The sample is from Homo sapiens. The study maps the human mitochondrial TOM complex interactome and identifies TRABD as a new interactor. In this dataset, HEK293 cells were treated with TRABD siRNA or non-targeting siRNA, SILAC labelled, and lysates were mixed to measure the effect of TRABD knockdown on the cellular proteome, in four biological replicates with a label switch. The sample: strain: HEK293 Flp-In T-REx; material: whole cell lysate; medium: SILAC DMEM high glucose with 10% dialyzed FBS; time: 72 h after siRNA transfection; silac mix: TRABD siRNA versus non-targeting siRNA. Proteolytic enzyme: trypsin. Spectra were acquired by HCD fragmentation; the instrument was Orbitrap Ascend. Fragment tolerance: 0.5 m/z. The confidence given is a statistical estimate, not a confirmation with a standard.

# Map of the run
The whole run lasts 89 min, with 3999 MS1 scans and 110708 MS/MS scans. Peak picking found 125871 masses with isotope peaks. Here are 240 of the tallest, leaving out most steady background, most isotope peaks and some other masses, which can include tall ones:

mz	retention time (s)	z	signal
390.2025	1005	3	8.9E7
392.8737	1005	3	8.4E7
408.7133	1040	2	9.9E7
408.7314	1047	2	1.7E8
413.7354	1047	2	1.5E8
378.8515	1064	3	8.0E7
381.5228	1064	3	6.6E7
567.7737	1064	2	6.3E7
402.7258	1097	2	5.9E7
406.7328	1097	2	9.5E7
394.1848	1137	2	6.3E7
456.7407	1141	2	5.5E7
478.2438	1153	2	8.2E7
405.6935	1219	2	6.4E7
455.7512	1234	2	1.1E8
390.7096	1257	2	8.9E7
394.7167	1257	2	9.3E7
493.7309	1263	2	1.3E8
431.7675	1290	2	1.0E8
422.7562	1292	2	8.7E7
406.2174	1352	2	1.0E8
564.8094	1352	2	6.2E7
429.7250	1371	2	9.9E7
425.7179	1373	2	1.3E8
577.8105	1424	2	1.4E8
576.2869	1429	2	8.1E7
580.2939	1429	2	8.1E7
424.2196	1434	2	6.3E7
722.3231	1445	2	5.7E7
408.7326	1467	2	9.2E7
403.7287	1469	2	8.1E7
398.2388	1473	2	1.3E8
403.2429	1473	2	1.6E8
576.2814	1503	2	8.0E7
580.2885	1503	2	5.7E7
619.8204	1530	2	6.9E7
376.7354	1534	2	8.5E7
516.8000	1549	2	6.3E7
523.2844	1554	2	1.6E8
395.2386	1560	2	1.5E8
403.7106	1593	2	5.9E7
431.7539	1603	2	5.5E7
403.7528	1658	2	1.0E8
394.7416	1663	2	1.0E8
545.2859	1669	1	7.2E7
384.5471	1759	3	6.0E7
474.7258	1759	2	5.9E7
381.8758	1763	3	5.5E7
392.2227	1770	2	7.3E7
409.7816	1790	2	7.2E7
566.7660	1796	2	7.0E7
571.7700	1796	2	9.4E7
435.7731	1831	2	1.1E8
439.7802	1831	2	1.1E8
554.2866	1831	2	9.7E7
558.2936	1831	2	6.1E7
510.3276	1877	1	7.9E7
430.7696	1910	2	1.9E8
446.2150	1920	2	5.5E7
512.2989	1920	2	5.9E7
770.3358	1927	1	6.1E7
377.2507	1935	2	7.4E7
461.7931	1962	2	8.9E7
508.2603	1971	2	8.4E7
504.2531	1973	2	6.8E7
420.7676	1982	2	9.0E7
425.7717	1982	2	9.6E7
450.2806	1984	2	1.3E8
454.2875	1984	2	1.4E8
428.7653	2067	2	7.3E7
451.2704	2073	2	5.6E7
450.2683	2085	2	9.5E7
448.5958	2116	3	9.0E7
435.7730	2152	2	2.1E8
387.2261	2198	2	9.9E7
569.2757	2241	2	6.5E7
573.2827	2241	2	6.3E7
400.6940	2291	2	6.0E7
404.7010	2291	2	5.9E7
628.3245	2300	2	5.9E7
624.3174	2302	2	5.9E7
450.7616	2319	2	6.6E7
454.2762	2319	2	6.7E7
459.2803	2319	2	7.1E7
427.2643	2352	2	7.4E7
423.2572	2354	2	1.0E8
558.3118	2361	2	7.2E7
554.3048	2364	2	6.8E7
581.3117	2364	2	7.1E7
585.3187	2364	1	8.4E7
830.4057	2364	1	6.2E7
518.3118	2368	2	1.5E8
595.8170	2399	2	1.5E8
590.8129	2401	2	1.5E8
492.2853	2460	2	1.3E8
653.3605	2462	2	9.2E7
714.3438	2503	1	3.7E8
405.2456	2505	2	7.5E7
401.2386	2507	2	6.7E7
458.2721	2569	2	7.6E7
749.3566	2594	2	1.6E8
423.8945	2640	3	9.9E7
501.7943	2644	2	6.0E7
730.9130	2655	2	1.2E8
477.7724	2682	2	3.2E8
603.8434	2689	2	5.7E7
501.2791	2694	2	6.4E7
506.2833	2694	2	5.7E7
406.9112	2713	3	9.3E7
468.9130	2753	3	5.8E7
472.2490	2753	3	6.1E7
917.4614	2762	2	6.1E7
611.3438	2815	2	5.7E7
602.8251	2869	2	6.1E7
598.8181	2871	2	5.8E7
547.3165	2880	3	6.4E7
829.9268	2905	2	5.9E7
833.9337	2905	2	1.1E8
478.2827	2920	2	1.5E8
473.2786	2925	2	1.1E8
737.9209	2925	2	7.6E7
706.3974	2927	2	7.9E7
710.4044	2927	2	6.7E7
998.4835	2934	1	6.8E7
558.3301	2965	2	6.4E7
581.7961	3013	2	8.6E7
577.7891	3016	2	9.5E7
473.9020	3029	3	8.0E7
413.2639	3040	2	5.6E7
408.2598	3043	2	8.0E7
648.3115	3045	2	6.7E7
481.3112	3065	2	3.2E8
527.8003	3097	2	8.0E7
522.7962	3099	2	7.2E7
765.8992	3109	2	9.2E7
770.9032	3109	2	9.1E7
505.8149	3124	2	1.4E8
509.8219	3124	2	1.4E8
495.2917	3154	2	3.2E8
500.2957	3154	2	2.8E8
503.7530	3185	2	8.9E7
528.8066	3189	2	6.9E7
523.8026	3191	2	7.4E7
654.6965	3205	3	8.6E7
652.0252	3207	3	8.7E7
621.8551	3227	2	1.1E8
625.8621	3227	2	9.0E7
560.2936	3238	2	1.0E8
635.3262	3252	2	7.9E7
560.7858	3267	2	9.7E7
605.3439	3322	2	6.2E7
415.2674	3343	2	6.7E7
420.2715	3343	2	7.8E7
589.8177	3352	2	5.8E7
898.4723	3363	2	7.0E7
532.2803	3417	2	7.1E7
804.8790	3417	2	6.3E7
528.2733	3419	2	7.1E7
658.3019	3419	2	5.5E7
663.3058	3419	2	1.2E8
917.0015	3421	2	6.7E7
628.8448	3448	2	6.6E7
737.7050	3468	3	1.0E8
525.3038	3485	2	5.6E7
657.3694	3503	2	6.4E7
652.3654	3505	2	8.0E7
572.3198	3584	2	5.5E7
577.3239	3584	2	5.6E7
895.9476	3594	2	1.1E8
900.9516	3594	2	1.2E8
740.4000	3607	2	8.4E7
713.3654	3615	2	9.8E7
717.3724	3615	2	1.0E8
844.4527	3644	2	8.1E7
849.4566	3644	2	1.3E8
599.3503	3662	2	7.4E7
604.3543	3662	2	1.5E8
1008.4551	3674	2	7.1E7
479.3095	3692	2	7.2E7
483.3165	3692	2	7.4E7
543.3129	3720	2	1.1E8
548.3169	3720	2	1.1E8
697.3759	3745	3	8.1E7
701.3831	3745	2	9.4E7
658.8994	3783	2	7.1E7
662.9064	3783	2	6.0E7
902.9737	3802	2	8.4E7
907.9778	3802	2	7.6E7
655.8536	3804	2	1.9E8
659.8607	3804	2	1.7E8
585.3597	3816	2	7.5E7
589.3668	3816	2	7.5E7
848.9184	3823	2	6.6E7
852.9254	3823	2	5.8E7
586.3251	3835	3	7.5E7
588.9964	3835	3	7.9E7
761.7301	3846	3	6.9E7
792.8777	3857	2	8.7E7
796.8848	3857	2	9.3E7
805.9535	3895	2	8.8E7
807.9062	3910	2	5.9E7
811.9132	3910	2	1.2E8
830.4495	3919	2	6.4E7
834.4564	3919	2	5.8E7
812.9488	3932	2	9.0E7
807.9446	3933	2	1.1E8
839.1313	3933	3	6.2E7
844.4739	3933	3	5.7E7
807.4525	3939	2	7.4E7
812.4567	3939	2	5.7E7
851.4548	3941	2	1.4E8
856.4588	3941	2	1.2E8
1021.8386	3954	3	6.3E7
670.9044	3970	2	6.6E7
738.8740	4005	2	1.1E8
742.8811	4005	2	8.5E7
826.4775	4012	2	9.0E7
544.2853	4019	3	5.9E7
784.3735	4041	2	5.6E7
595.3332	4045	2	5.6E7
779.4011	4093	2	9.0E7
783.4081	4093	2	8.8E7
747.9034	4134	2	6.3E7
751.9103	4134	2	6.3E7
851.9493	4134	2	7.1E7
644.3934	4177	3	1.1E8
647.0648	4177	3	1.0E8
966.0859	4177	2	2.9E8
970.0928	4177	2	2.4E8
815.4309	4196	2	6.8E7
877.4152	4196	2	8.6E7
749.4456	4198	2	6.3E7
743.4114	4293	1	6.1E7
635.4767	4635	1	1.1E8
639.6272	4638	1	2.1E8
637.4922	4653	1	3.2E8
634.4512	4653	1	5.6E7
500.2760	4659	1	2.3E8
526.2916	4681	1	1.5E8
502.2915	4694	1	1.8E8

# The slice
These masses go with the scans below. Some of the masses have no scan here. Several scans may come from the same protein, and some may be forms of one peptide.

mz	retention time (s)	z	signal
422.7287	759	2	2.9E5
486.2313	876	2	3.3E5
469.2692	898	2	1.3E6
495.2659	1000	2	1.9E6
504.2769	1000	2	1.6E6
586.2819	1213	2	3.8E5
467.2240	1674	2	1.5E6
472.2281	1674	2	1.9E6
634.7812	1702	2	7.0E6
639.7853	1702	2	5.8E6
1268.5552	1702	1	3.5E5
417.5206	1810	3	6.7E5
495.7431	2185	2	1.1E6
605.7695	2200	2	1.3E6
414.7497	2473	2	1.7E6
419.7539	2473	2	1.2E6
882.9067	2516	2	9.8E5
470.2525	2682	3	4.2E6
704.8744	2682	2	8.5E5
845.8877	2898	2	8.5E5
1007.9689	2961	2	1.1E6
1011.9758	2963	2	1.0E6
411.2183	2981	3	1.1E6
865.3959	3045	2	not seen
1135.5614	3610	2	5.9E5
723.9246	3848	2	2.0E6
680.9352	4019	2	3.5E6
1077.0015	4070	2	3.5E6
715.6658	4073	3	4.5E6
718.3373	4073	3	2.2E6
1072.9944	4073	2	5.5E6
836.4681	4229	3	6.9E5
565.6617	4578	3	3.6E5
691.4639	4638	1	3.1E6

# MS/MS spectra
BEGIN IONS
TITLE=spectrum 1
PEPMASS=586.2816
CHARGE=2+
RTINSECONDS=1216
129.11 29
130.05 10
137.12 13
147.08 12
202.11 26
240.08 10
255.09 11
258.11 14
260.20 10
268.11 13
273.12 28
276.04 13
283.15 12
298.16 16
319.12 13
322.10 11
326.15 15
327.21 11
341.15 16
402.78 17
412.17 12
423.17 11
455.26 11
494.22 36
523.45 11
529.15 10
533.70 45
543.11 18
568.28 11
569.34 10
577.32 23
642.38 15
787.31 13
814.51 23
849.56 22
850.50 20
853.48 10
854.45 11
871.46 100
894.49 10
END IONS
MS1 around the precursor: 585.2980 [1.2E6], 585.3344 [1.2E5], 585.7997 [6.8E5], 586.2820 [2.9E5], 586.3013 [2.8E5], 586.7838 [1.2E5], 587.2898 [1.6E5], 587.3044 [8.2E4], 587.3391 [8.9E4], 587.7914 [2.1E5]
ID: SGGVGGSNTNWK(+8), very strong, 99%
From: Replication protein A 70 kDa DNA-binding subunit (RPA1, P27694)
Assigned peaks: y8 at 871.46 | y11-H2O²⁺ at 533.70 | a4 at 273.12 | b3 at 202.11 | precursor-H2O²⁺ at 577.32 | y7 at 814.51 | y2 at 341.15 | y1-H2O at 137.12 | b4-H2O at 283.15 | y8-NH3 at 854.45 | y3 at 455.26 | y8-H2O at 853.48

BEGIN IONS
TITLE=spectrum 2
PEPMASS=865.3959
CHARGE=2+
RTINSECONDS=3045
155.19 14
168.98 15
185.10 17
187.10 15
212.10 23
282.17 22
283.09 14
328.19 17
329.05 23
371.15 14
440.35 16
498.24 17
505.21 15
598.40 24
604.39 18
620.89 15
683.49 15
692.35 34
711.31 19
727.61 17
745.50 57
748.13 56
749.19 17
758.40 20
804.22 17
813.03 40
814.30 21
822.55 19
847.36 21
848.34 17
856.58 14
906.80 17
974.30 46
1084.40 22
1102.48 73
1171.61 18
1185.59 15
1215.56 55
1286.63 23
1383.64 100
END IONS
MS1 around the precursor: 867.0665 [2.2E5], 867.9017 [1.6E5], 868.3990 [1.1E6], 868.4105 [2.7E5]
ID: MTNPAIQNDFSYYR(+10), very strong, 99%
From: CYFIP-related Rac1 interactor B (CYRIB, Q9NUQ9)
Assigned peaks: y11 at 1383.64 | y8 at 1102.48 | y5 at 745.50 | y9 at 1215.56 | y7 at 974.30 | y11²⁺ at 692.35 | y4 at 598.40 | b3-H2O at 329.05 | y10 at 1286.63 | y8-H2O at 1084.40 | y1 at 185.10 | b5-NH3 at 498.24 | y11-H2O²⁺ at 683.49 | precursor-H2O²⁺ at 856.58

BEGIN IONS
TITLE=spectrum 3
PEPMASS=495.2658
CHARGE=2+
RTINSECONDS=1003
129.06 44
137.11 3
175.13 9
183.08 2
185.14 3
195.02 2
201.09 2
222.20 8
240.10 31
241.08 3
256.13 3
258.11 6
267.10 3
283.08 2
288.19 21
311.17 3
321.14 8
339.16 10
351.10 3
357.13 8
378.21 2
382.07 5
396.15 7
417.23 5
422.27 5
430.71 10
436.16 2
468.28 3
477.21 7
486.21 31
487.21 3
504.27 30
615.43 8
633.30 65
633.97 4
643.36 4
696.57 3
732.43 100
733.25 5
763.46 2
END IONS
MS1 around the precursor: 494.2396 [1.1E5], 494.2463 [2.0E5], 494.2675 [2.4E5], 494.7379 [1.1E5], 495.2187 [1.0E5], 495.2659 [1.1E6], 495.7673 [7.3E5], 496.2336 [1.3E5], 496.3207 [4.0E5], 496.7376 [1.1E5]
ID: EKVESELR, very strong, 99%
From: 14-3-3 protein theta (YWHAQ, P27348)
Assigned peaks: y6 at 732.43 | y5 at 633.30 | b2-H2O at 240.10 | y4 at 504.27 | y2 at 288.19 | b3-H2O at 339.16 | y7²⁺ at 430.71 | y1 at 175.13 | b3 at 357.13 | b2 at 258.11 | y3 at 417.23 | y6 13C at 733.25 | b4-H2O at 468.28

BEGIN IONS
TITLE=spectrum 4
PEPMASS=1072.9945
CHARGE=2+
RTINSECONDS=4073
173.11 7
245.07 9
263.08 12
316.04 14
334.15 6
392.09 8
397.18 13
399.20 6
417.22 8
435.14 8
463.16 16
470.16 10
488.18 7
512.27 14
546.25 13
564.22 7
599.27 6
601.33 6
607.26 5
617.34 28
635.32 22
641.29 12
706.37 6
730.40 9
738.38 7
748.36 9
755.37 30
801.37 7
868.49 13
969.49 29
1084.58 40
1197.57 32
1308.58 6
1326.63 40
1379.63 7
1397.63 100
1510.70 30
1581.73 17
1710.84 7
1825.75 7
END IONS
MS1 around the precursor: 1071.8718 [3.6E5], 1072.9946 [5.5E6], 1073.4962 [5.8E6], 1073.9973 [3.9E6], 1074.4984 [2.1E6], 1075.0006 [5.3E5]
ID: TAFDEAIAELDTLNEDSYK, very strong, 99%
From: 14-3-3 protein theta (YWHAQ, P27348)
Assigned peaks: y12 at 1397.63 | y9 at 1084.58 | y11 at 1326.63 | y10 at 1197.57 | y6 at 755.37 | y13 at 1510.70 | y8 at 969.49 | b6-H2O at 617.34 | b6 at 635.32 | y14 at 1581.73 | y4 at 512.27 | b5-H2O at 546.25 | y7 at 868.49 | y3 at 397.18 | y5 at 641.29 | b7-H2O at 730.40 | b7 at 748.36 | b4 at 435.14 | b4-H2O at 417.22 | y16 at 1825.75 | b5 at 564.22 | b8-H2O at 801.37 | b2 at 173.11 | y12-H2O at 1379.63 | y15 at 1710.84 | y6-NH3 at 738.38 | y10²⁺ at 599.27 | y11-H2O at 1308.58 | a6 at 607.26

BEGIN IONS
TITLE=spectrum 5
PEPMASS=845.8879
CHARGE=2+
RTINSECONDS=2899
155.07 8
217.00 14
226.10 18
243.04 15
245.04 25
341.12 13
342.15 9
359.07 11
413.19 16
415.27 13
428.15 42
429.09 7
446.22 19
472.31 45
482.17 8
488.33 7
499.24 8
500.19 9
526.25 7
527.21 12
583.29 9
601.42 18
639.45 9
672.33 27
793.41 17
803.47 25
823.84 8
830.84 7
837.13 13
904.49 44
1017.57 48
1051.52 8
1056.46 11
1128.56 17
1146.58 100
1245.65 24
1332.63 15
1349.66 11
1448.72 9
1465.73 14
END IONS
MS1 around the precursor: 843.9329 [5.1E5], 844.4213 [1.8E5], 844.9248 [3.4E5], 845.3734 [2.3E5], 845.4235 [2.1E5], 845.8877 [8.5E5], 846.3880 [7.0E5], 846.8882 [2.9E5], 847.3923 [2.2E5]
ID: DENSVELTMAEGPYK(+8), very strong, 99%
From: Neutral alpha-glucosidase AB (GANAB, Q14697)
Assigned peaks: y10 at 1146.58 | y9 at 1017.57 | y4 at 472.31 | y8 at 904.49 | b4-H2O at 428.15 | y6 at 672.33 | y7 at 803.47 | b2 at 245.04 | y11 at 1245.65 | b4 at 446.22 | y5 at 601.42 | y10-H2O at 1128.56 | y12 at 1332.63 | a2 at 217.00 | precursor-H2O²⁺ at 837.13 | b3-H2O at 341.12 | y3 at 415.27 | b5-H2O at 527.21 | b3 at 359.07 | y5-H2O at 583.29 | y1 at 155.07

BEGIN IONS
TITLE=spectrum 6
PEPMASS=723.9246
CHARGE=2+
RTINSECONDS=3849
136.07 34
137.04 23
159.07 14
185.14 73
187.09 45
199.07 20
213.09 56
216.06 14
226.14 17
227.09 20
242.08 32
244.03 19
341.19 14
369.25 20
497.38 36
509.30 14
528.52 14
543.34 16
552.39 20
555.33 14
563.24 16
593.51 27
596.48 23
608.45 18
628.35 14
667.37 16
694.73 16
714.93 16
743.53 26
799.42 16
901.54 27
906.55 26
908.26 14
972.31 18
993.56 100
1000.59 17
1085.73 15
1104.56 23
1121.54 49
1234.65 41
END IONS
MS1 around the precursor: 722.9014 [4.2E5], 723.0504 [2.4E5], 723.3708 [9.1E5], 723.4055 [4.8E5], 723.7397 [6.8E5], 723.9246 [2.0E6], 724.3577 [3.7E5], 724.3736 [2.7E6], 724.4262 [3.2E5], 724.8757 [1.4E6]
ID: LVIQSYFVQTLK(+8), very strong, 99%
From: Intraflagellar transport protein 25 homolog (IFT25, Q9Y547)
Assigned peaks: y8 at 993.56 | a2 at 185.14 | b2 at 213.09 | y9 at 1121.54 | y10 at 1234.65 | y4 at 497.38 | imm Y at 136.07 | y6 at 743.53 | y7 at 906.55 | y5 at 596.48 | y9-NH3 at 1104.56 | y3 at 369.25 | y9-H2O²⁺ at 552.39 | y11²⁺ at 667.37 | precursor-H2O²⁺ at 714.93

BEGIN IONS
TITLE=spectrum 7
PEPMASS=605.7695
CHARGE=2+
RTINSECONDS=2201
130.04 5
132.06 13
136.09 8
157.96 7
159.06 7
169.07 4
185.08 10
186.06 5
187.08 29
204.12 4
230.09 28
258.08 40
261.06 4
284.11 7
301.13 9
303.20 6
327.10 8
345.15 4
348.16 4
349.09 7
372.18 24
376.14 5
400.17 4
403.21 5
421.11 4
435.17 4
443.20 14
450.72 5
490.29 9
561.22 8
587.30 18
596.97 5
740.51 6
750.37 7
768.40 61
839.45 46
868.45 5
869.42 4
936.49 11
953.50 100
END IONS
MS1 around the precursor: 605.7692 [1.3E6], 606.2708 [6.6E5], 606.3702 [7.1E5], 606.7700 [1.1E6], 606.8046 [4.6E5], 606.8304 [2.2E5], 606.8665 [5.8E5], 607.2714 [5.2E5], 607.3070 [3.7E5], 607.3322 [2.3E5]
ID: AWNAYPYC(cam)R(+10), very strong, 99%
From: Phosphatidylinositol transfer protein beta isoform (PITPNB, P48739) (or a close relative)
Assigned peaks: y7 at 953.50 | y5 at 768.40 | y6 at 839.45 | b2 at 258.08 | a2 at 230.09 | b3 at 372.18 | y4-H2O at 587.30 | b4 at 443.20 | y7-NH3 at 936.49 | y1 at 185.08 | y3-H2O at 490.29 | y2-H2O at 327.10 | imm Y at 136.09 | y5-H2O at 750.37 | y4²⁺ at 303.20 | precursor-H2O²⁺ at 596.97 | y2 at 345.15

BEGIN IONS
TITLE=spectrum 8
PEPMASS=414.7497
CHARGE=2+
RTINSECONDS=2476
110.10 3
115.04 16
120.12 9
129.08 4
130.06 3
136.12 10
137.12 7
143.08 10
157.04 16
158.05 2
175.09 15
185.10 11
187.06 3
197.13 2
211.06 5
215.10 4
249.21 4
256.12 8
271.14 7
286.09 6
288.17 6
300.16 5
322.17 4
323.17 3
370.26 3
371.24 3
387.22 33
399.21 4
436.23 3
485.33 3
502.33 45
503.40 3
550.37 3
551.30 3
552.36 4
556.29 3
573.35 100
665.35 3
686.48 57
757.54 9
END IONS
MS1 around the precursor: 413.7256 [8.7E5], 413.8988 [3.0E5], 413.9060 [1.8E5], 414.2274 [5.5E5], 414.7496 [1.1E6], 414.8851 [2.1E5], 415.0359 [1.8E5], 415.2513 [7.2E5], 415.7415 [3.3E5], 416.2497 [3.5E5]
ID: AALADVLR, very strong, 99%
From: Echinoderm microtubule-associated protein-like 4 (EML4, Q9HC35)
Assigned peaks: y5 at 573.35 | y6 at 686.48 | y4 at 502.33 | y3 at 387.22 | a2 at 115.04 | y1-H2O at 157.04 | y1 at 175.09 | b2 at 143.08 | y7 at 757.54 | b3 at 256.12 | y2-NH3 at 271.14 | y2 at 288.17 | y5-NH3 at 556.29 | y4-NH3 at 485.33 | y4 13C at 503.40

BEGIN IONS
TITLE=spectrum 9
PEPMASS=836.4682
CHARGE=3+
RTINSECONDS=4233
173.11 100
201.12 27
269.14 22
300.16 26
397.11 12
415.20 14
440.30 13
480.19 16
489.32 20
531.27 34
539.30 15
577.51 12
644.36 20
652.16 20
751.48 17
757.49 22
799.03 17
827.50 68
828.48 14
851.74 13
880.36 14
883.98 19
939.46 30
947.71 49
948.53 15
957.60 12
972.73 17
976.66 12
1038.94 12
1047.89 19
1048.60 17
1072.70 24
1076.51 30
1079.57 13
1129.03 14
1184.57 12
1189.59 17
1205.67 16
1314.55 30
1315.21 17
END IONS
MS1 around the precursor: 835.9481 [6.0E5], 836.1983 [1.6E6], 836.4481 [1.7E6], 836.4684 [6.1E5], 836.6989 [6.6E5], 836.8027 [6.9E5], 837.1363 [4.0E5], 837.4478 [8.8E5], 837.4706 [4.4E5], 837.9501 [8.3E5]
ID: ALLDSLQLGPDSLTVHLIHEVTK(+8), moderate, 70%; VLSKGQPLGPAGVQVSLRNTGTEAK, very weak, 15%; anything else, very weak, 15%
From: Neutral alpha-glucosidase AB (GANAB, Q14697), if the peptide is right
Assigned peaks (top candidate): y15²⁺ at 827.50 | y17²⁺ at 947.71 | y19²⁺ at 1047.89 | y16²⁺ at 883.98 | y14²⁺ at 799.03 | b21³⁺ at 751.48 | y10 at 1184.57

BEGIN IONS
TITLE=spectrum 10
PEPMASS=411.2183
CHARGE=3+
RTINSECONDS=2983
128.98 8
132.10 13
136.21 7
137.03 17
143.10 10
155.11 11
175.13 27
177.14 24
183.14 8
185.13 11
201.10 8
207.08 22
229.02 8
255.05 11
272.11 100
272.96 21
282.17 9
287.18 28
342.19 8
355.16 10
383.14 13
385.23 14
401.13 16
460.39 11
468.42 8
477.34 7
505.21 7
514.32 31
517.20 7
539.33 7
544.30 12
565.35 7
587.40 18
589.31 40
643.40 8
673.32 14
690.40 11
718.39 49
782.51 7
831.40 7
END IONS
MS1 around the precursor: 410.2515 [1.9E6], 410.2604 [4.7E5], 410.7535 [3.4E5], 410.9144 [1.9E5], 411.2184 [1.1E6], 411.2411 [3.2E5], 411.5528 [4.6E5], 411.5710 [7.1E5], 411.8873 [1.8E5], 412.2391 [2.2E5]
ID: (cam)-FRIDELEPR, weak, 55%; FRID(cam)ELEPR, very weak, 15%; anything else, very weak, 30%
From: Neutral alpha-glucosidase AB (GANAB, Q14697), if the peptide is right
Assigned peaks (top candidate): y2 at 272.11 | b5 at 718.39 | b4 at 589.31 | y4 or y8²⁺ at 514.32 | y1 at 175.13 | a1 at 177.14 | y3 at 401.13 | y3-H2O at 383.14 | y5 at 643.40 | y3²⁺ at 201.10 | y8-H2O²⁺ at 505.21 | b6 at 831.40

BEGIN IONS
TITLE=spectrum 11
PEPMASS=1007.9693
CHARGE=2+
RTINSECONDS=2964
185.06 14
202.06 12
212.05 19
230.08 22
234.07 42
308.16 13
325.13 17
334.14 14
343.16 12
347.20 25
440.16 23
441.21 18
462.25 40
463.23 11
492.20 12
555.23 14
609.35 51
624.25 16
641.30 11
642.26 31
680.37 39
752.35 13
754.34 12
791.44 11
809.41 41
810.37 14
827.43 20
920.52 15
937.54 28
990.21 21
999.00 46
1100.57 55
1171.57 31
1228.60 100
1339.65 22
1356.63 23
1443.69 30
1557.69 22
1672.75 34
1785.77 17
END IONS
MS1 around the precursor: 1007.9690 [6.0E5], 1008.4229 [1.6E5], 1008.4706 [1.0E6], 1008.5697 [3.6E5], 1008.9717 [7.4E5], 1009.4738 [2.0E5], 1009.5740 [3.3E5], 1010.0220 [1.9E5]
ID: QTIDNSQGAYQEAFDISK, very strong, 99%
From: 14-3-3 protein theta (YWHAQ, P27348)
Assigned peaks: y11 at 1228.60 | y9 at 1100.57 | y5 at 609.35 | precursor-H2O²⁺ at 999.00 | y2 at 234.07 | y7 at 809.41 | y4 at 462.25 | y6 at 680.37 | y15 at 1672.75 | y10 at 1171.57 | b6-NH3 at 642.26 | y13 at 1443.69 | y8 at 937.54 | y3 at 347.20 | b4-H2O at 440.16 | y12 at 1356.63 | y14 at 1557.69 | y12-NH3 at 1339.65 | b2 at 230.08 | b8-NH3 at 827.43 | b2-H2O at 212.05 | b3-H2O at 325.13 | y16 at 1785.77 | y8-NH3 at 920.52 | b5-NH3 at 555.23 | y7 13C at 810.37 | a2 at 202.06 | b3 at 343.16 | b6-H2O at 641.30 | y4 13C at 463.23 | y7-H2O at 791.44

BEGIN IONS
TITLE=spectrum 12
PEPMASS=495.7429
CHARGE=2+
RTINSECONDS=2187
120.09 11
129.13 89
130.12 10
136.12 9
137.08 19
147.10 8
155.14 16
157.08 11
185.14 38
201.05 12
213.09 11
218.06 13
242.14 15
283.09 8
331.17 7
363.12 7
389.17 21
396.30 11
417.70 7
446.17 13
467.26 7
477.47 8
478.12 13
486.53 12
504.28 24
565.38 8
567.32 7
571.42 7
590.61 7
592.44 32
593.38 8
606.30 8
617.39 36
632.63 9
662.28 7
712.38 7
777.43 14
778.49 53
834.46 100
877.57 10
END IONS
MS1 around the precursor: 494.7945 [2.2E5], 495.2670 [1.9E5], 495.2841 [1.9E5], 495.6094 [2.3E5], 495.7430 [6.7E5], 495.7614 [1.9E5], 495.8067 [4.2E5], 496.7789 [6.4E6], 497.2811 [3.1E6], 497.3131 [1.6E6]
ID: GVGC(cam)LDFSK(+8), very strong, 99%
From: Echinoderm microtubule-associated protein-like 4 (EML4, Q9HC35)
Assigned peaks: y7 at 834.46 | a2 at 129.13 | y5 at 617.39 | y4 at 504.28 | y3 or y6²⁺ at 389.17 | y1-H2O at 137.08 | y1 at 155.14 | y2 at 242.14 | y6 at 777.43 | b2 at 157.08 | imm F at 120.09 | y8²⁺ at 467.26 | y7²⁺ at 417.70

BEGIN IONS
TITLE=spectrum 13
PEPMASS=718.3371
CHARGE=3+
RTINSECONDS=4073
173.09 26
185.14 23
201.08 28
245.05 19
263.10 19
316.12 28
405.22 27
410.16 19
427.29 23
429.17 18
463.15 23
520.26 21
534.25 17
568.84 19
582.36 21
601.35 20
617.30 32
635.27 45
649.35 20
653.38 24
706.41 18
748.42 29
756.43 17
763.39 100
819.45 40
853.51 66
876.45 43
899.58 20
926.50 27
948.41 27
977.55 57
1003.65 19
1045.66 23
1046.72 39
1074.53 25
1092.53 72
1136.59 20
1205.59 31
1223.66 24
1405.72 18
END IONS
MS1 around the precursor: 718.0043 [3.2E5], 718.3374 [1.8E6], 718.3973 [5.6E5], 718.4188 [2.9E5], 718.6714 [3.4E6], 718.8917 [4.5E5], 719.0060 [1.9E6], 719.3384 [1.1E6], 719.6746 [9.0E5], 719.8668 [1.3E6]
Against scan 4, this peptide measures about 8.02 Da heavier. Shared peaks include that scan's b2, b6 and b7. Shifted by that mass: that scan's y3 to 405.22, y4 to 520.26, y5 to 649.35, y6 to 763.39, y7 to 876.45.
ID: TAFDEAIAELDTLNEDSYK(+8), very strong, 99%
From: 14-3-3 protein theta (YWHAQ, P27348)
Assigned peaks: y6 at 763.39 | y9 at 1092.53 | y8 at 977.55 | b6 at 635.27 | y7 at 876.45 | b8 at 819.45 | b6-H2O at 617.30 | y10 at 1205.59 | b7 at 748.42 | y3 at 405.22 | b9 at 948.41 | b2 at 173.09 | y9-H2O at 1074.53 | y4 at 520.26 | y5 at 649.35 | y12 at 1405.72

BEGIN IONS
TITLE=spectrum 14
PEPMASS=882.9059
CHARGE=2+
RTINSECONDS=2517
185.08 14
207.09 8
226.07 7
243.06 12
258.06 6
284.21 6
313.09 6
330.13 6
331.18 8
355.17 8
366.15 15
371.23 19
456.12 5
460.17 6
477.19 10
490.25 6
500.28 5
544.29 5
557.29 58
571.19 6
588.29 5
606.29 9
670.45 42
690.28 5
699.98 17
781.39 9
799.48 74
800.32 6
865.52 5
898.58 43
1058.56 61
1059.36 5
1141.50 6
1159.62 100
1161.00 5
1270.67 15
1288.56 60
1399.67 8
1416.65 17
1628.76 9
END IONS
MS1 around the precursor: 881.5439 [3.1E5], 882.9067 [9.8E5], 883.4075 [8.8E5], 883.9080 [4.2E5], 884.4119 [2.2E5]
ID: FSNQETC(cam)VEIGESVR(+10), very strong, 99%
From: Ribose-phosphate pyrophosphokinase 1 (PRPS1, P60891)
Assigned peaks: y10 at 1159.62 | y7 at 799.48 | y9 at 1058.56 | y11 at 1288.56 | y5 at 557.29 | y8 at 898.58 | y6 at 670.45 | y3 at 371.23 | y12 at 1416.65 | y12-H2O²⁺ at 699.98 | y11-H2O at 1270.67 | y1 at 185.08 | b4 at 477.19 | b5 at 606.29 | y7-H2O at 781.39 | y12-NH3 at 1399.67 | a2 at 207.09 | b3-H2O at 331.18 | b4-NH3 at 460.17 | y10-H2O at 1141.50 | y7 13C at 800.32 | y2 at 284.21 | y4 at 500.28 | b6-NH3 at 690.28 | b5-H2O at 588.29

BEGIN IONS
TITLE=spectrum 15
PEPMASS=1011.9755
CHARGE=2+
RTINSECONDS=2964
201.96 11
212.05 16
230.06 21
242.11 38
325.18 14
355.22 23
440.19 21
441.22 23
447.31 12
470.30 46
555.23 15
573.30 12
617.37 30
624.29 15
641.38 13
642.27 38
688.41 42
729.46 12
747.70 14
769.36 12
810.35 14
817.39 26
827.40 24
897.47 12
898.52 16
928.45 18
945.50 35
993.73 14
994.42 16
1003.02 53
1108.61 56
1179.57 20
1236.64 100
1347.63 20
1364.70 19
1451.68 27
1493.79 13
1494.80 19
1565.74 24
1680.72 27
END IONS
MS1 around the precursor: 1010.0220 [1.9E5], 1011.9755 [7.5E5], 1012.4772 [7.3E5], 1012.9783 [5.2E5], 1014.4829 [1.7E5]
Against scan 11, this peptide measures about 8.01 Da heavier. Shared peaks include scan 11's b2. Moved by the same mass: that scan's y2 to 242.11, y3 to 355.22, y4 to 470.30, y5 to 617.37, y6 to 688.41.
ID: QTIDNSQGAYQEAFDISK(+8), very strong, 99%
From: 14-3-3 protein theta (YWHAQ, P27348)
Assigned peaks: y11 at 1236.64 | y9 at 1108.61 | precursor-H2O²⁺ at 1003.02 | y4 at 470.30 | y6 at 688.41 | b6-NH3 at 642.27 | y2 at 242.11 | y8 at 945.50 | y5 at 617.37 | y13 at 1451.68 | y15 at 1680.72 | y7 at 817.39 | b8-NH3 at 827.40 | y14 at 1565.74 | y3 at 355.22 | b4-NH3 at 441.22 | b2 at 230.06 | b4-H2O at 440.19 | y10 at 1179.57 | y12-NH3 at 1347.63 | y12 at 1364.70 | y8-NH3 at 928.45 | b2-H2O at 212.05 | b5-NH3 at 555.23 | b3-H2O at 325.18 | b6-H2O at 641.38 | y16²⁺ or b9-H2O at 897.47 | b7-H2O at 769.36

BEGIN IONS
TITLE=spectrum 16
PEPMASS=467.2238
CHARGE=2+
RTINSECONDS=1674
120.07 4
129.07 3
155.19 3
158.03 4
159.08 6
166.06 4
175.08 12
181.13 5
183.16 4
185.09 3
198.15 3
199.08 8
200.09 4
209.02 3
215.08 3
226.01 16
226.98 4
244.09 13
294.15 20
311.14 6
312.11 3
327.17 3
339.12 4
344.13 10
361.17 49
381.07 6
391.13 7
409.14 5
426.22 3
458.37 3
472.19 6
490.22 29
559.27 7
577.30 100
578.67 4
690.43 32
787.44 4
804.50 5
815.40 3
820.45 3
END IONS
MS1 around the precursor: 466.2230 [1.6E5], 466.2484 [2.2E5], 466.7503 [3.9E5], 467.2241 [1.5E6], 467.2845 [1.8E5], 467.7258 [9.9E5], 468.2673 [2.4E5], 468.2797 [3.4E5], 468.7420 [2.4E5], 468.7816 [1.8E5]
ID: ENISEWR, very strong, 99%
From: Ribose-phosphate pyrophosphokinase 1 (PRPS1, P60891)
Assigned peaks: y4 at 577.30 | y2 at 361.17 | y5 at 690.43 | y3 at 490.22 | b2-H2O at 226.01 | b2 at 244.09 | y1 at 175.08 | y2-NH3 at 344.13 | y4-H2O at 559.27 | imm W at 159.08 | y3-H2O at 472.19 | y6 at 804.50 | y6-NH3 at 787.44 | y1-NH3 at 158.03 | b3-H2O at 339.12 | b4-H2O at 426.22 | precursor-H2O²⁺ at 458.37

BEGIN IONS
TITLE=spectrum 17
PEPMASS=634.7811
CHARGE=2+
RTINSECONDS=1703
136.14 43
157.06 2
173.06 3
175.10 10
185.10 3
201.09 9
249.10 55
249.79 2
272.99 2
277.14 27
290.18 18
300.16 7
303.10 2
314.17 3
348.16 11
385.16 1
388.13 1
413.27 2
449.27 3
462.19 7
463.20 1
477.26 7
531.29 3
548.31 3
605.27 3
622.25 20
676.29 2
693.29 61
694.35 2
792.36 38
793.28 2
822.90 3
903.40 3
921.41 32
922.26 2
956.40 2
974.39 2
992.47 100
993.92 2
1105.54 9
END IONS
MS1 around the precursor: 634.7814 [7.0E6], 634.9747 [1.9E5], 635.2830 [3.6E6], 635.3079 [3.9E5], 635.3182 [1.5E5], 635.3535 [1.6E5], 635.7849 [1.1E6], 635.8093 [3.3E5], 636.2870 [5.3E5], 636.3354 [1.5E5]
ID: YLAEVAC(cam)GDDR, very strong, 99%
From: 14-3-3 protein theta (YWHAQ, P27348)
Assigned peaks: y9 at 992.47 | y6 at 693.29 | a2 at 249.10 | y7 at 792.36 | y8 at 921.41 | b2 at 277.14 | y5 at 622.25 | y2 at 290.18 | b3 at 348.16 | y1 at 175.10 | y10 at 1105.54 | b4 at 477.26 | y4 at 462.19 | y8-H2O at 903.40 | y5-NH3 at 605.27 | a4 at 449.27 | a5 at 548.31 | y8 13C at 922.26 | y6-NH3 at 676.29 | y7 13C at 793.28 | y6 13C at 694.35 | y9-H2O at 974.39 | y4 13C at 463.20 | y3-NH3 at 388.13

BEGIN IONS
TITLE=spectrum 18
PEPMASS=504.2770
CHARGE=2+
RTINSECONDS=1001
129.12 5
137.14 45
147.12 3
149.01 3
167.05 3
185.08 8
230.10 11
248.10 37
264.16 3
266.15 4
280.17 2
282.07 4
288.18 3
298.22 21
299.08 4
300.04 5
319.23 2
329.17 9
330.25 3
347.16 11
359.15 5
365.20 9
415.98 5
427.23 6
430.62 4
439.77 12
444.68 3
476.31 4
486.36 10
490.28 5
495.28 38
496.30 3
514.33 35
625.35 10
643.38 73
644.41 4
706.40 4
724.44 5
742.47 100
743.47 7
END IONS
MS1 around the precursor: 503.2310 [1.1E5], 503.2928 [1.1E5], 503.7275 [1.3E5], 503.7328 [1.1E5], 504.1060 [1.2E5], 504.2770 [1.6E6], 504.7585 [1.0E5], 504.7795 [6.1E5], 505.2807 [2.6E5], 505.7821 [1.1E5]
ID: EK(+8)VESELR(+10), very strong, 99%
From: 14-3-3 protein theta (YWHAQ, P27348)
Assigned peaks: y6 at 742.47 | y5 at 643.38 | precursor-H2O²⁺ at 495.28 | b2-H2O or b4²⁺ at 248.10 | y4 at 514.33 | y2 at 298.22 | y7²⁺ at 439.77 | b3-H2O at 347.16 | y5-H2O at 625.35 | b3 at 365.20 | y1 at 185.08 | y6 13C at 743.47 | y3 at 427.23 | y6-H2O at 724.44 | y5 13C at 644.41 | b2 at 266.15 | b4-H2O at 476.31 | y1-H2O at 167.05 | y2-H2O at 280.17

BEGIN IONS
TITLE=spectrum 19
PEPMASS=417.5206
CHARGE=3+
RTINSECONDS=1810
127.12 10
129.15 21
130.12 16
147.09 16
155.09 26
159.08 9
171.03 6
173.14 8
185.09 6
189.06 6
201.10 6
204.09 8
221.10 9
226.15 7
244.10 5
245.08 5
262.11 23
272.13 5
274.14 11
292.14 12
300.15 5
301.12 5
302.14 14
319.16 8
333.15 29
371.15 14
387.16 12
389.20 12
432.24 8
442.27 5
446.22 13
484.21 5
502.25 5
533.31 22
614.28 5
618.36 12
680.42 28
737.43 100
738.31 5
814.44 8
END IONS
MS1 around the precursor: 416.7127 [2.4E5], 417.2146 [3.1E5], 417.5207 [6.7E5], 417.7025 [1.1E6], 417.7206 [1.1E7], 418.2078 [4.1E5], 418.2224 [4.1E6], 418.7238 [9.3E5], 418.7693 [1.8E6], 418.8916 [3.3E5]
ID: VGDSDGSSNLDGK, very strong, 99%
From: G patch domain-containing protein 8 (GPATCH8, Q9UKJ3)
Assigned peaks: a2 or y1-H2O at 129.15 | y1 at 147.09 | y3-NH3 at 302.14 | a5 at 446.22 | b7 at 618.36 | y8²⁺ at 389.20 | y2 at 204.09 | y3 at 319.16 | y4 at 432.24 | a3 at 244.10 | b3 at 272.13

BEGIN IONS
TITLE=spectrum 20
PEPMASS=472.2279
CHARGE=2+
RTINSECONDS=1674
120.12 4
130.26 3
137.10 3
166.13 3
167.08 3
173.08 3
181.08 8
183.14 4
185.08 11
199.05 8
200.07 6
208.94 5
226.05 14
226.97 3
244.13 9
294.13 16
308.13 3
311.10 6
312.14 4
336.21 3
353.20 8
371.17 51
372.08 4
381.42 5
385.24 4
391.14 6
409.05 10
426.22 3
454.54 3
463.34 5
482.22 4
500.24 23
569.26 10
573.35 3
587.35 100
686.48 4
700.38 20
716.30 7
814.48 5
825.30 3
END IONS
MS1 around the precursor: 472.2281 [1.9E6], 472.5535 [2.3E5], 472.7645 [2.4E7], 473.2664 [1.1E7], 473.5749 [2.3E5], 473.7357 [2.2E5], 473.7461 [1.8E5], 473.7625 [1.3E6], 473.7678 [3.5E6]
Compared with scan 16, the neutral mass is about 10.01 Da heavier. Shared peaks include that scan's b2. Moved by the same mass: that scan's y1 to 185.08, y2 to 371.17, y3 to 500.24, y4 to 587.35, y5 to 700.38.
ID: ENISEWR(+10), very strong, 99%
From: Ribose-phosphate pyrophosphokinase 1 (PRPS1, P60891)
Assigned peaks: y4 at 587.35 | y2 at 371.17 | y3 at 500.24 | y5 at 700.38 | y4²⁺ at 294.13 | b2-H2O at 226.05 | y1 at 185.08 | y4-H2O at 569.26 | b2 at 244.13 | y2-H2O at 353.20 | y6 at 814.48 | precursor-H2O²⁺ at 463.34 | y3-H2O at 482.22 | y2 13C at 372.08 | b4-H2O at 426.22 | b5 at 573.35 | y1-H2O at 167.08

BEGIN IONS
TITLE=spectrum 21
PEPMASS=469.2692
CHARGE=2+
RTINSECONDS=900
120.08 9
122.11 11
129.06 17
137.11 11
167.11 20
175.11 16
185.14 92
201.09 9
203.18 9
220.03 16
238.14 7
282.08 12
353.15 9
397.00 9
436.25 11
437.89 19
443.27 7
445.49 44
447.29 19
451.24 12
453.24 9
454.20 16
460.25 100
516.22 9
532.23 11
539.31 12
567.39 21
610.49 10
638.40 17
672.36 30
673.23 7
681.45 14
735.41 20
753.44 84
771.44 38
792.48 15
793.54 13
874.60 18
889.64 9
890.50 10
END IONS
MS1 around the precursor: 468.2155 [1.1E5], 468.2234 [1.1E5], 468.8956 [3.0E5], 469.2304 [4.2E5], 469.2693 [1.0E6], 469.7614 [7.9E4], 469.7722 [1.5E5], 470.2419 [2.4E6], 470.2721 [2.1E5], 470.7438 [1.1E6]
ID: R(+10)VTSIADR(+10), very strong, 99%
From: Ribose-phosphate pyrophosphokinase 1 (PRPS1, P60891) (or a close relative)
Assigned peaks: precursor-H2O²⁺ at 460.25 | y1 at 185.14 | b7 at 753.44 | y7 at 771.44 | y6 at 672.36 | b5 at 567.39 | y1-H2O at 167.11 | b7-H2O at 735.41 | b6 at 638.40 | b4 at 454.20 | b4-H2O at 436.25 | y3-H2O at 353.15 | y6 13C at 673.23 | a2 at 238.14

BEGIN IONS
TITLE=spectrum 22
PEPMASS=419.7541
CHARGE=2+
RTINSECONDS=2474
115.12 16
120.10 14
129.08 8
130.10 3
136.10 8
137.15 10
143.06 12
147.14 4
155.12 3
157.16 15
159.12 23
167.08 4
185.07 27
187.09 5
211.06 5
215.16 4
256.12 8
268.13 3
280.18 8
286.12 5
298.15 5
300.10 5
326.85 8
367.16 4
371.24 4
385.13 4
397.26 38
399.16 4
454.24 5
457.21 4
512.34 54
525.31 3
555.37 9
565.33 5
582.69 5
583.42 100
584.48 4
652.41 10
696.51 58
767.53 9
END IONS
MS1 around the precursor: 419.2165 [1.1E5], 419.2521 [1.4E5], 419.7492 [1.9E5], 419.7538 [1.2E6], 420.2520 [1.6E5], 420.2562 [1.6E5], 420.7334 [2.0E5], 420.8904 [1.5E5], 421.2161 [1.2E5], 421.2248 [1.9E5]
Compared with scan 8, this peptide measures about 10.01 Da heavier. Recurring here: that scan's b2 and b3. Shifted by that mass: that scan's y1 to 185.07, y2 to 298.15, y3 to 397.26, y4 to 512.34, y5 to 583.42.
ID: AALADVLR(+10), very strong, 99%
From: Echinoderm microtubule-associated protein-like 4 (EML4, Q9HC35)
Assigned peaks: y5 at 583.42 | y6 at 696.51 | y4 at 512.34 | y3 at 397.26 | y1 at 185.07 | a2 at 115.12 | b2 at 143.06 | y7 at 767.53 | b3 at 256.12 | y2-H2O at 280.18 | y2 at 298.15 | y5-H2O at 565.33 | y5 13C at 584.48 | y1-H2O at 167.08

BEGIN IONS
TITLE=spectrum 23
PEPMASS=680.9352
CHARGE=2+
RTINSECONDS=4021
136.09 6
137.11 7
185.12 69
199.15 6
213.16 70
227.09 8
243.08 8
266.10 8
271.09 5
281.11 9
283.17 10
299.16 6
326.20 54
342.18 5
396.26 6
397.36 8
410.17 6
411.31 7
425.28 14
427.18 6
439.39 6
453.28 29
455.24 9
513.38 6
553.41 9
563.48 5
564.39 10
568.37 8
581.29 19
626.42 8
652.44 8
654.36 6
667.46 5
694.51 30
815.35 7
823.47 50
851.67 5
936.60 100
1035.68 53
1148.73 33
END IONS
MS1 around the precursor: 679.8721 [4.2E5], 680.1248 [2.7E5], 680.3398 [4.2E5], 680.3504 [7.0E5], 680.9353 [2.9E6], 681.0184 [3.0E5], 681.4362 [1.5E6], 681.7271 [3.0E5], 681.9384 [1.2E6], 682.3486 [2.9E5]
ID: VLLVLELQGLQK(+8), very strong, 99%
From: Neutral alpha-glucosidase AB (GANAB, Q14697)
Assigned peaks: y8 at 936.60 | b2 at 213.16 | a2 at 185.12 | b3 at 326.20 | y9 at 1035.68 | y7 at 823.47 | y10 at 1148.73 | y6 at 694.51 | y4 at 453.28 | y5 at 581.29 | b4 at 425.28 | y2 at 283.17 | y5-NH3 at 564.39 | a4 at 397.36 | y2-NH3 at 266.10 | y1-H2O at 137.11 | y3 at 396.26 | y5-H2O at 563.48 | b6 at 667.46

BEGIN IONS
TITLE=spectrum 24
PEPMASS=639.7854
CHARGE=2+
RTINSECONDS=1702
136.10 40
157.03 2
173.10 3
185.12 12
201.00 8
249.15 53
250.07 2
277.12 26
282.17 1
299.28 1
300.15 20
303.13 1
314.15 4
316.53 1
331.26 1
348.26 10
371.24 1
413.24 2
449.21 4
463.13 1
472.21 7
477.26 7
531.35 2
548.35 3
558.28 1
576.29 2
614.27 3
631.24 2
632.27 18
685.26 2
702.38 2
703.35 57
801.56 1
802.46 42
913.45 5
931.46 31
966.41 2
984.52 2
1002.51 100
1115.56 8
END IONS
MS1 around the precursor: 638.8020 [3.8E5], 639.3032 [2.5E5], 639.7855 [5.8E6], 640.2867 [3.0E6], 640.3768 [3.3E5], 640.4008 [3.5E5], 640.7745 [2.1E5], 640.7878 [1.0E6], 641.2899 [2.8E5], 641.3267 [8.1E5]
Relative to scan 17, this peptide measures about 10.01 Da heavier. Shared peaks include scan 17's b2, b3 and b4. Shifted by that mass: scan 17's y1 to 185.12, y2 to 300.15, y4 to 472.21, y5 to 632.27, y6 to 703.35.
ID: YLAEVAC(cam)GDDR(+10), very strong, 99%
From: 14-3-3 protein theta (YWHAQ, P27348)
Assigned peaks: y9 at 1002.51 | y6 at 703.35 | a2 at 249.15 | y7 at 802.46 | y8 at 931.46 | b2 at 277.12 | y2 at 300.15 | y5 at 632.27 | y1 at 185.12 | b3 at 348.26 | y10 at 1115.56 | y4 at 472.21 | b4 at 477.26 | y8-H2O at 913.45 | a4 at 449.21 | y5-H2O at 614.27 | a5 at 548.35 | y6-H2O at 685.26

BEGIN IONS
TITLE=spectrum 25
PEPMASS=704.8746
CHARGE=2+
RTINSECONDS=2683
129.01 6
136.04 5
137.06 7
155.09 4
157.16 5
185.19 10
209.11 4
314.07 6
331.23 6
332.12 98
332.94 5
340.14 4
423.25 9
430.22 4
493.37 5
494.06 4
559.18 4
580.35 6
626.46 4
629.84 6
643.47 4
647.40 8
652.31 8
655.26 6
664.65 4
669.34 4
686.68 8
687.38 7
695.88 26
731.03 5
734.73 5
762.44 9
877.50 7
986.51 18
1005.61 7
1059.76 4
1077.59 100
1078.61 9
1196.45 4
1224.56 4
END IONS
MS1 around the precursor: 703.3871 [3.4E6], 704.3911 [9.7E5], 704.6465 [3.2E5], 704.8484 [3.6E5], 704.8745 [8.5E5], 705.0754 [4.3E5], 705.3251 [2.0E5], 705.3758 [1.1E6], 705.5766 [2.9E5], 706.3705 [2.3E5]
ID: GAAGR(+10)PLELSDFR(+10), strong, 85%; anything else, very weak, 15%
From: Lamina-associated polypeptide 2, isoforms beta/gamma (TMPO, P42167)
Assigned peaks: b11 at 1077.59 | y2 at 332.12 | precursor-H2O²⁺ at 695.88 | y8 at 986.51 | y1 at 185.19 | b8 at 762.44 | b5 at 423.25 | b11 13C at 1078.61 | y5 at 647.40 | b2 at 129.01 | b12 at 1224.56 | y3-NH3 at 430.22

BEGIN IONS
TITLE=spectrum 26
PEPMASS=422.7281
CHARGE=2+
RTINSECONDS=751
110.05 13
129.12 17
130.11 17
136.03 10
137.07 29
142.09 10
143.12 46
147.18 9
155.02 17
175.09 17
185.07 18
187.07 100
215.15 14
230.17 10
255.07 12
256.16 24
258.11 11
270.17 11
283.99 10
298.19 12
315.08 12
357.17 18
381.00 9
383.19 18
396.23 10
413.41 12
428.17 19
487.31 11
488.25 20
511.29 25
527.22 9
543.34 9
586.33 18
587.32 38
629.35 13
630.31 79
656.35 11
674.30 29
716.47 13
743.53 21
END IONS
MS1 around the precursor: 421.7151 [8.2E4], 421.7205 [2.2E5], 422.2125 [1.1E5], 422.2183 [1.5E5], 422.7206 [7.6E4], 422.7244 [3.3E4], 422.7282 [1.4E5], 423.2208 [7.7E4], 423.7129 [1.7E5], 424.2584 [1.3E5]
ID: TLSDATTK(+8), very strong, 99%
From: CYFIP-related Rac1 interactor B (CYRIB, Q9NUQ9)
Assigned peaks: a2 at 187.07 | y6 at 630.31 | y1-H2O at 137.07 | y2 at 256.16 | y7 at 743.53 | b5 at 488.25 | y4 at 428.17 | y3 at 357.17 | y1 at 155.02 | b2 at 215.15 | y5 at 543.34

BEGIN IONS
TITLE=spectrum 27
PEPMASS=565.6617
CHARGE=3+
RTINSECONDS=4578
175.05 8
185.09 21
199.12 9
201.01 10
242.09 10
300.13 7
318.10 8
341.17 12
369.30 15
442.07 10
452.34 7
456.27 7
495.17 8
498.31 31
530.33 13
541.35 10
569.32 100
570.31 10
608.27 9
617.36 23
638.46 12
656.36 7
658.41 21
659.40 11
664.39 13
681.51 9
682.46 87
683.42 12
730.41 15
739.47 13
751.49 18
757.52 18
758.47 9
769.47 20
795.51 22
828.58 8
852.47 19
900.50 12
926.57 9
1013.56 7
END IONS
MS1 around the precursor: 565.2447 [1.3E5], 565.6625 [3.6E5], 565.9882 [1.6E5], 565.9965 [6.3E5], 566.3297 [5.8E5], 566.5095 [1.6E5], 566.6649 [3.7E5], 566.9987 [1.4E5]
ID: IQVIDISMILAEAIR(+10), very strong, 99%
From: Ribose-phosphate pyrophosphokinase 1 (PRPS1, P60891) (or a close relative)
Assigned peaks: y5 or b5 at 569.32 | y6 or b6 at 682.46 | y4 at 498.31 | y7 at 795.51 | y1 at 185.09 | b7 at 769.47 | b7-H2O at 751.49 | y3 at 369.30 | b3 at 341.17 | b8 at 900.50 | b2 at 242.09 | a5 at 541.35 | y8 at 926.57

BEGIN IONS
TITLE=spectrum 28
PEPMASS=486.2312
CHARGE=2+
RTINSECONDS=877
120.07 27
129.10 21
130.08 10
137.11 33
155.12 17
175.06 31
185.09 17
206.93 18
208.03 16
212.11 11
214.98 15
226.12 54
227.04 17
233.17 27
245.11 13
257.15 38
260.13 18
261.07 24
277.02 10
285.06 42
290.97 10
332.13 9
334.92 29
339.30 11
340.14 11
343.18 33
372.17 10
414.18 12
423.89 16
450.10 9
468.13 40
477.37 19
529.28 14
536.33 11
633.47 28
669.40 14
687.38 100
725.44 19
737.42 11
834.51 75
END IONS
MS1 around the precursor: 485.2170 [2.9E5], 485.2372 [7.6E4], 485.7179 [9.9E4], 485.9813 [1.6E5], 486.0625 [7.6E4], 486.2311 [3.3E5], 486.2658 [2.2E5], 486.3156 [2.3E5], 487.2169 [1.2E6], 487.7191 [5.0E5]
ID: HFSAADASR(+10), very strong, 99%
From: Ubiquitin-like protein 4A (UBL4A, P11441)
Assigned peaks: y7 at 687.38 | y8 at 834.51 | b2 at 285.06 | a2 at 257.15 | y3 at 343.18 | imm F at 120.07 | precursor-H2O²⁺ at 477.37 | y1 at 185.09 | y7-H2O at 669.40 | y5 at 529.28 | b3 at 372.17

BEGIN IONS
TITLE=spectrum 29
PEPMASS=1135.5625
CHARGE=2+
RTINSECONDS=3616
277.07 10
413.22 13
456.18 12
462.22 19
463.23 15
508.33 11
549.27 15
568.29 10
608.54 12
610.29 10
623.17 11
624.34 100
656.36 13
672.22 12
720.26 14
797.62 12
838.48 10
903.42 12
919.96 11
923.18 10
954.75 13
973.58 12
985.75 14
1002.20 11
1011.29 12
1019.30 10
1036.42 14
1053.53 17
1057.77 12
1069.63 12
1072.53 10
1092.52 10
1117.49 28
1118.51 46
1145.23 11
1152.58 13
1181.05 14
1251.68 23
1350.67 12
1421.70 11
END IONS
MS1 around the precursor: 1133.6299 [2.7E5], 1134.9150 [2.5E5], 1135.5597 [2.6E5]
ID: INNAC(cam)FEAVVVTNTIPQEDK(+8), strong, 90%
From: Ribose-phosphate pyrophosphokinase 1 (PRPS1, P60891)
Assigned peaks: y5 at 624.34 | b10 at 1118.51 | y11 at 1251.68 | y9 at 1053.53 | b6 at 720.26 | y9-NH3 at 1036.42 | y10 at 1152.58 | b4 at 413.22 | y12 at 1350.67 | b8-NH3 at 903.42 | y13 at 1421.70 | y7 at 838.48

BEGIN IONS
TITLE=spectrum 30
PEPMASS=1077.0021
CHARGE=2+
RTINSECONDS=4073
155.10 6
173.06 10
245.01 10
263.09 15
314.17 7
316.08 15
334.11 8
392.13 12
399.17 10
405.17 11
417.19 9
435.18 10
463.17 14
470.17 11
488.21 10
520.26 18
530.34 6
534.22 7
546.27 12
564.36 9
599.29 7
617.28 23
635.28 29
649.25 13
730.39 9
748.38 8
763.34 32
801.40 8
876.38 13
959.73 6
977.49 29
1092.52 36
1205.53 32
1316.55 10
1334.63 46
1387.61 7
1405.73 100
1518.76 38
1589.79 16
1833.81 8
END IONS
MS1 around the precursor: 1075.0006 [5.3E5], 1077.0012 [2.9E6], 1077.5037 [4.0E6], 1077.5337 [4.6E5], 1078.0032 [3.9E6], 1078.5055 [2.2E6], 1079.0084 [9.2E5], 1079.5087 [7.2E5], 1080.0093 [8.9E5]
The same neutral mass as scan 13, in a different charge state and at about the same time. Shared peaks include scan 13's y4, y5, y6, y7, y8, y9, y10 and y12.
ID: TAFDEAIAELDTLNEDSYK(+8), very strong, 99%
From: 14-3-3 protein theta (YWHAQ, P27348)
Assigned peaks: y12 at 1405.73 | y11 at 1334.63 | y13 at 1518.76 | y9 at 1092.52 | y6 at 763.34 | y10 at 1205.53 | y8 at 977.49 | b6 at 635.28 | b6-H2O at 617.28 | y4 at 520.26 | y14 at 1589.79 | y7 at 876.38 | y5 at 649.25 | b5-H2O at 546.27 | y3 at 405.17 | y11-H2O at 1316.55 | b2 at 173.06 | b4 at 435.18 | b5 at 564.36 | b7-H2O at 730.39 | b4-H2O at 417.19 | b7 at 748.38 | y16 at 1833.81 | b8-H2O at 801.40 | y12-H2O at 1387.61

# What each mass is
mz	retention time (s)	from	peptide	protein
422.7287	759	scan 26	TLSDATTK(+8)	CYRIB
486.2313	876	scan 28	HFSAADASR(+10)	UBL4A
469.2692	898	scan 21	R(+10)VTSIADR(+10)	PRPS1 (or a close relative)
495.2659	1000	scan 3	EKVESELR	YWHAQ
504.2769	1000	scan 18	EK(+8)VESELR(+10)	YWHAQ
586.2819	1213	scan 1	SGGVGGSNTNWK(+8)	RPA1
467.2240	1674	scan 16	ENISEWR	PRPS1
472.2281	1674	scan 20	ENISEWR(+10)	PRPS1
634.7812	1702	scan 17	YLAEVAC(cam)GDDR	YWHAQ
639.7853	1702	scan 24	YLAEVAC(cam)GDDR(+10)	YWHAQ
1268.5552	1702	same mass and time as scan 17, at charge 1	YLAEVAC(cam)GDDR	YWHAQ
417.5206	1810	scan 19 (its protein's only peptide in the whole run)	VGDSDGSSNLDGK	GPATCH8 (rests on one peptide)
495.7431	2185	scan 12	GVGC(cam)LDFSK(+8)	EML4
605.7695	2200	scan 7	AWNAYPYC(cam)R(+10)	PITPNB (or a close relative)
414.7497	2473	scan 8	AALADVLR	EML4
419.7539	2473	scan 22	AALADVLR(+10)	EML4
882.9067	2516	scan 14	FSNQETC(cam)VEIGESVR(+10)	PRPS1
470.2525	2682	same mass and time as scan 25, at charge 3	GAAGR(+10)PLELSDFR(+10)	TMPO
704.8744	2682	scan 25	GAAGR(+10)PLELSDFR(+10)	TMPO
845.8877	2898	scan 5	DENSVELTMAEGPYK(+8)	GANAB
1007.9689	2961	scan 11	QTIDNSQGAYQEAFDISK	YWHAQ
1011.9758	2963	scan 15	QTIDNSQGAYQEAFDISK(+8)	YWHAQ
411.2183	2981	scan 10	(cam)-FRIDELEPR (uncertain)	GANAB, if the peptide is right
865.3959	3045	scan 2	MTNPAIQNDFSYYR(+10)	CYRIB
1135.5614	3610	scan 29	INNAC(cam)FEAVVVTNTIPQEDK(+8)	PRPS1
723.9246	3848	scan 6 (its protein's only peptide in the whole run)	LVIQSYFVQTLK(+8)	IFT25 (rests on one peptide)
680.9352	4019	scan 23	VLLVLELQGLQK(+8)	GANAB
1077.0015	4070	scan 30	TAFDEAIAELDTLNEDSYK(+8)	YWHAQ
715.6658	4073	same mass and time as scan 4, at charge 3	TAFDEAIAELDTLNEDSYK	YWHAQ
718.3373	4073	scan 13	TAFDEAIAELDTLNEDSYK(+8)	YWHAQ
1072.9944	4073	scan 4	TAFDEAIAELDTLNEDSYK	YWHAQ
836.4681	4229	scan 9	ALLDSLQLGPDSLTVHLIHEVTK(+8) (uncertain)	GANAB, if the peptide is right
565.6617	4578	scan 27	IQVIDISMILAEAIR(+10)	PRPS1 (or a close relative)
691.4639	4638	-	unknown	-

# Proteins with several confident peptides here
- Scans 2 and 26: 2 peptides of CYFIP-related Rac1 interactor B (CYRIB, Q9NUQ9). These scans cover residues 147-160 and 200-207 of its 324 residues.
- Scans 3, 4, 11, 13, 15, 17, 18, 24 and 30: 4 peptides of 14-3-3 protein theta (YWHAQ, P27348). These scans cover residues 84-91, 128-138, 140-157 and 194-212 of its 245 residues.
- Scans 5 and 23: 2 peptides of Neutral alpha-glucosidase AB (GANAB, Q14697). These scans cover residues 85-96 and 134-148 of its 944 residues. Scans 9 and 10 may belong here too.
- Scans 8, 12 and 22: 2 peptides of Echinoderm microtubule-associated protein-like 4 (EML4, Q9HC35). These scans cover residues 43-50 and 365-373 of its 981 residues.
- Scans 14, 16, 20, 21, 27 and 29: 5 peptides of Ribose-phosphate pyrophosphokinase 1 (PRPS1, P60891). These scans cover residues 35-49, 157-163, 177-184, 261-280 and 287-301 of its 318 residues. 2 of the peptides could also come from a close relative.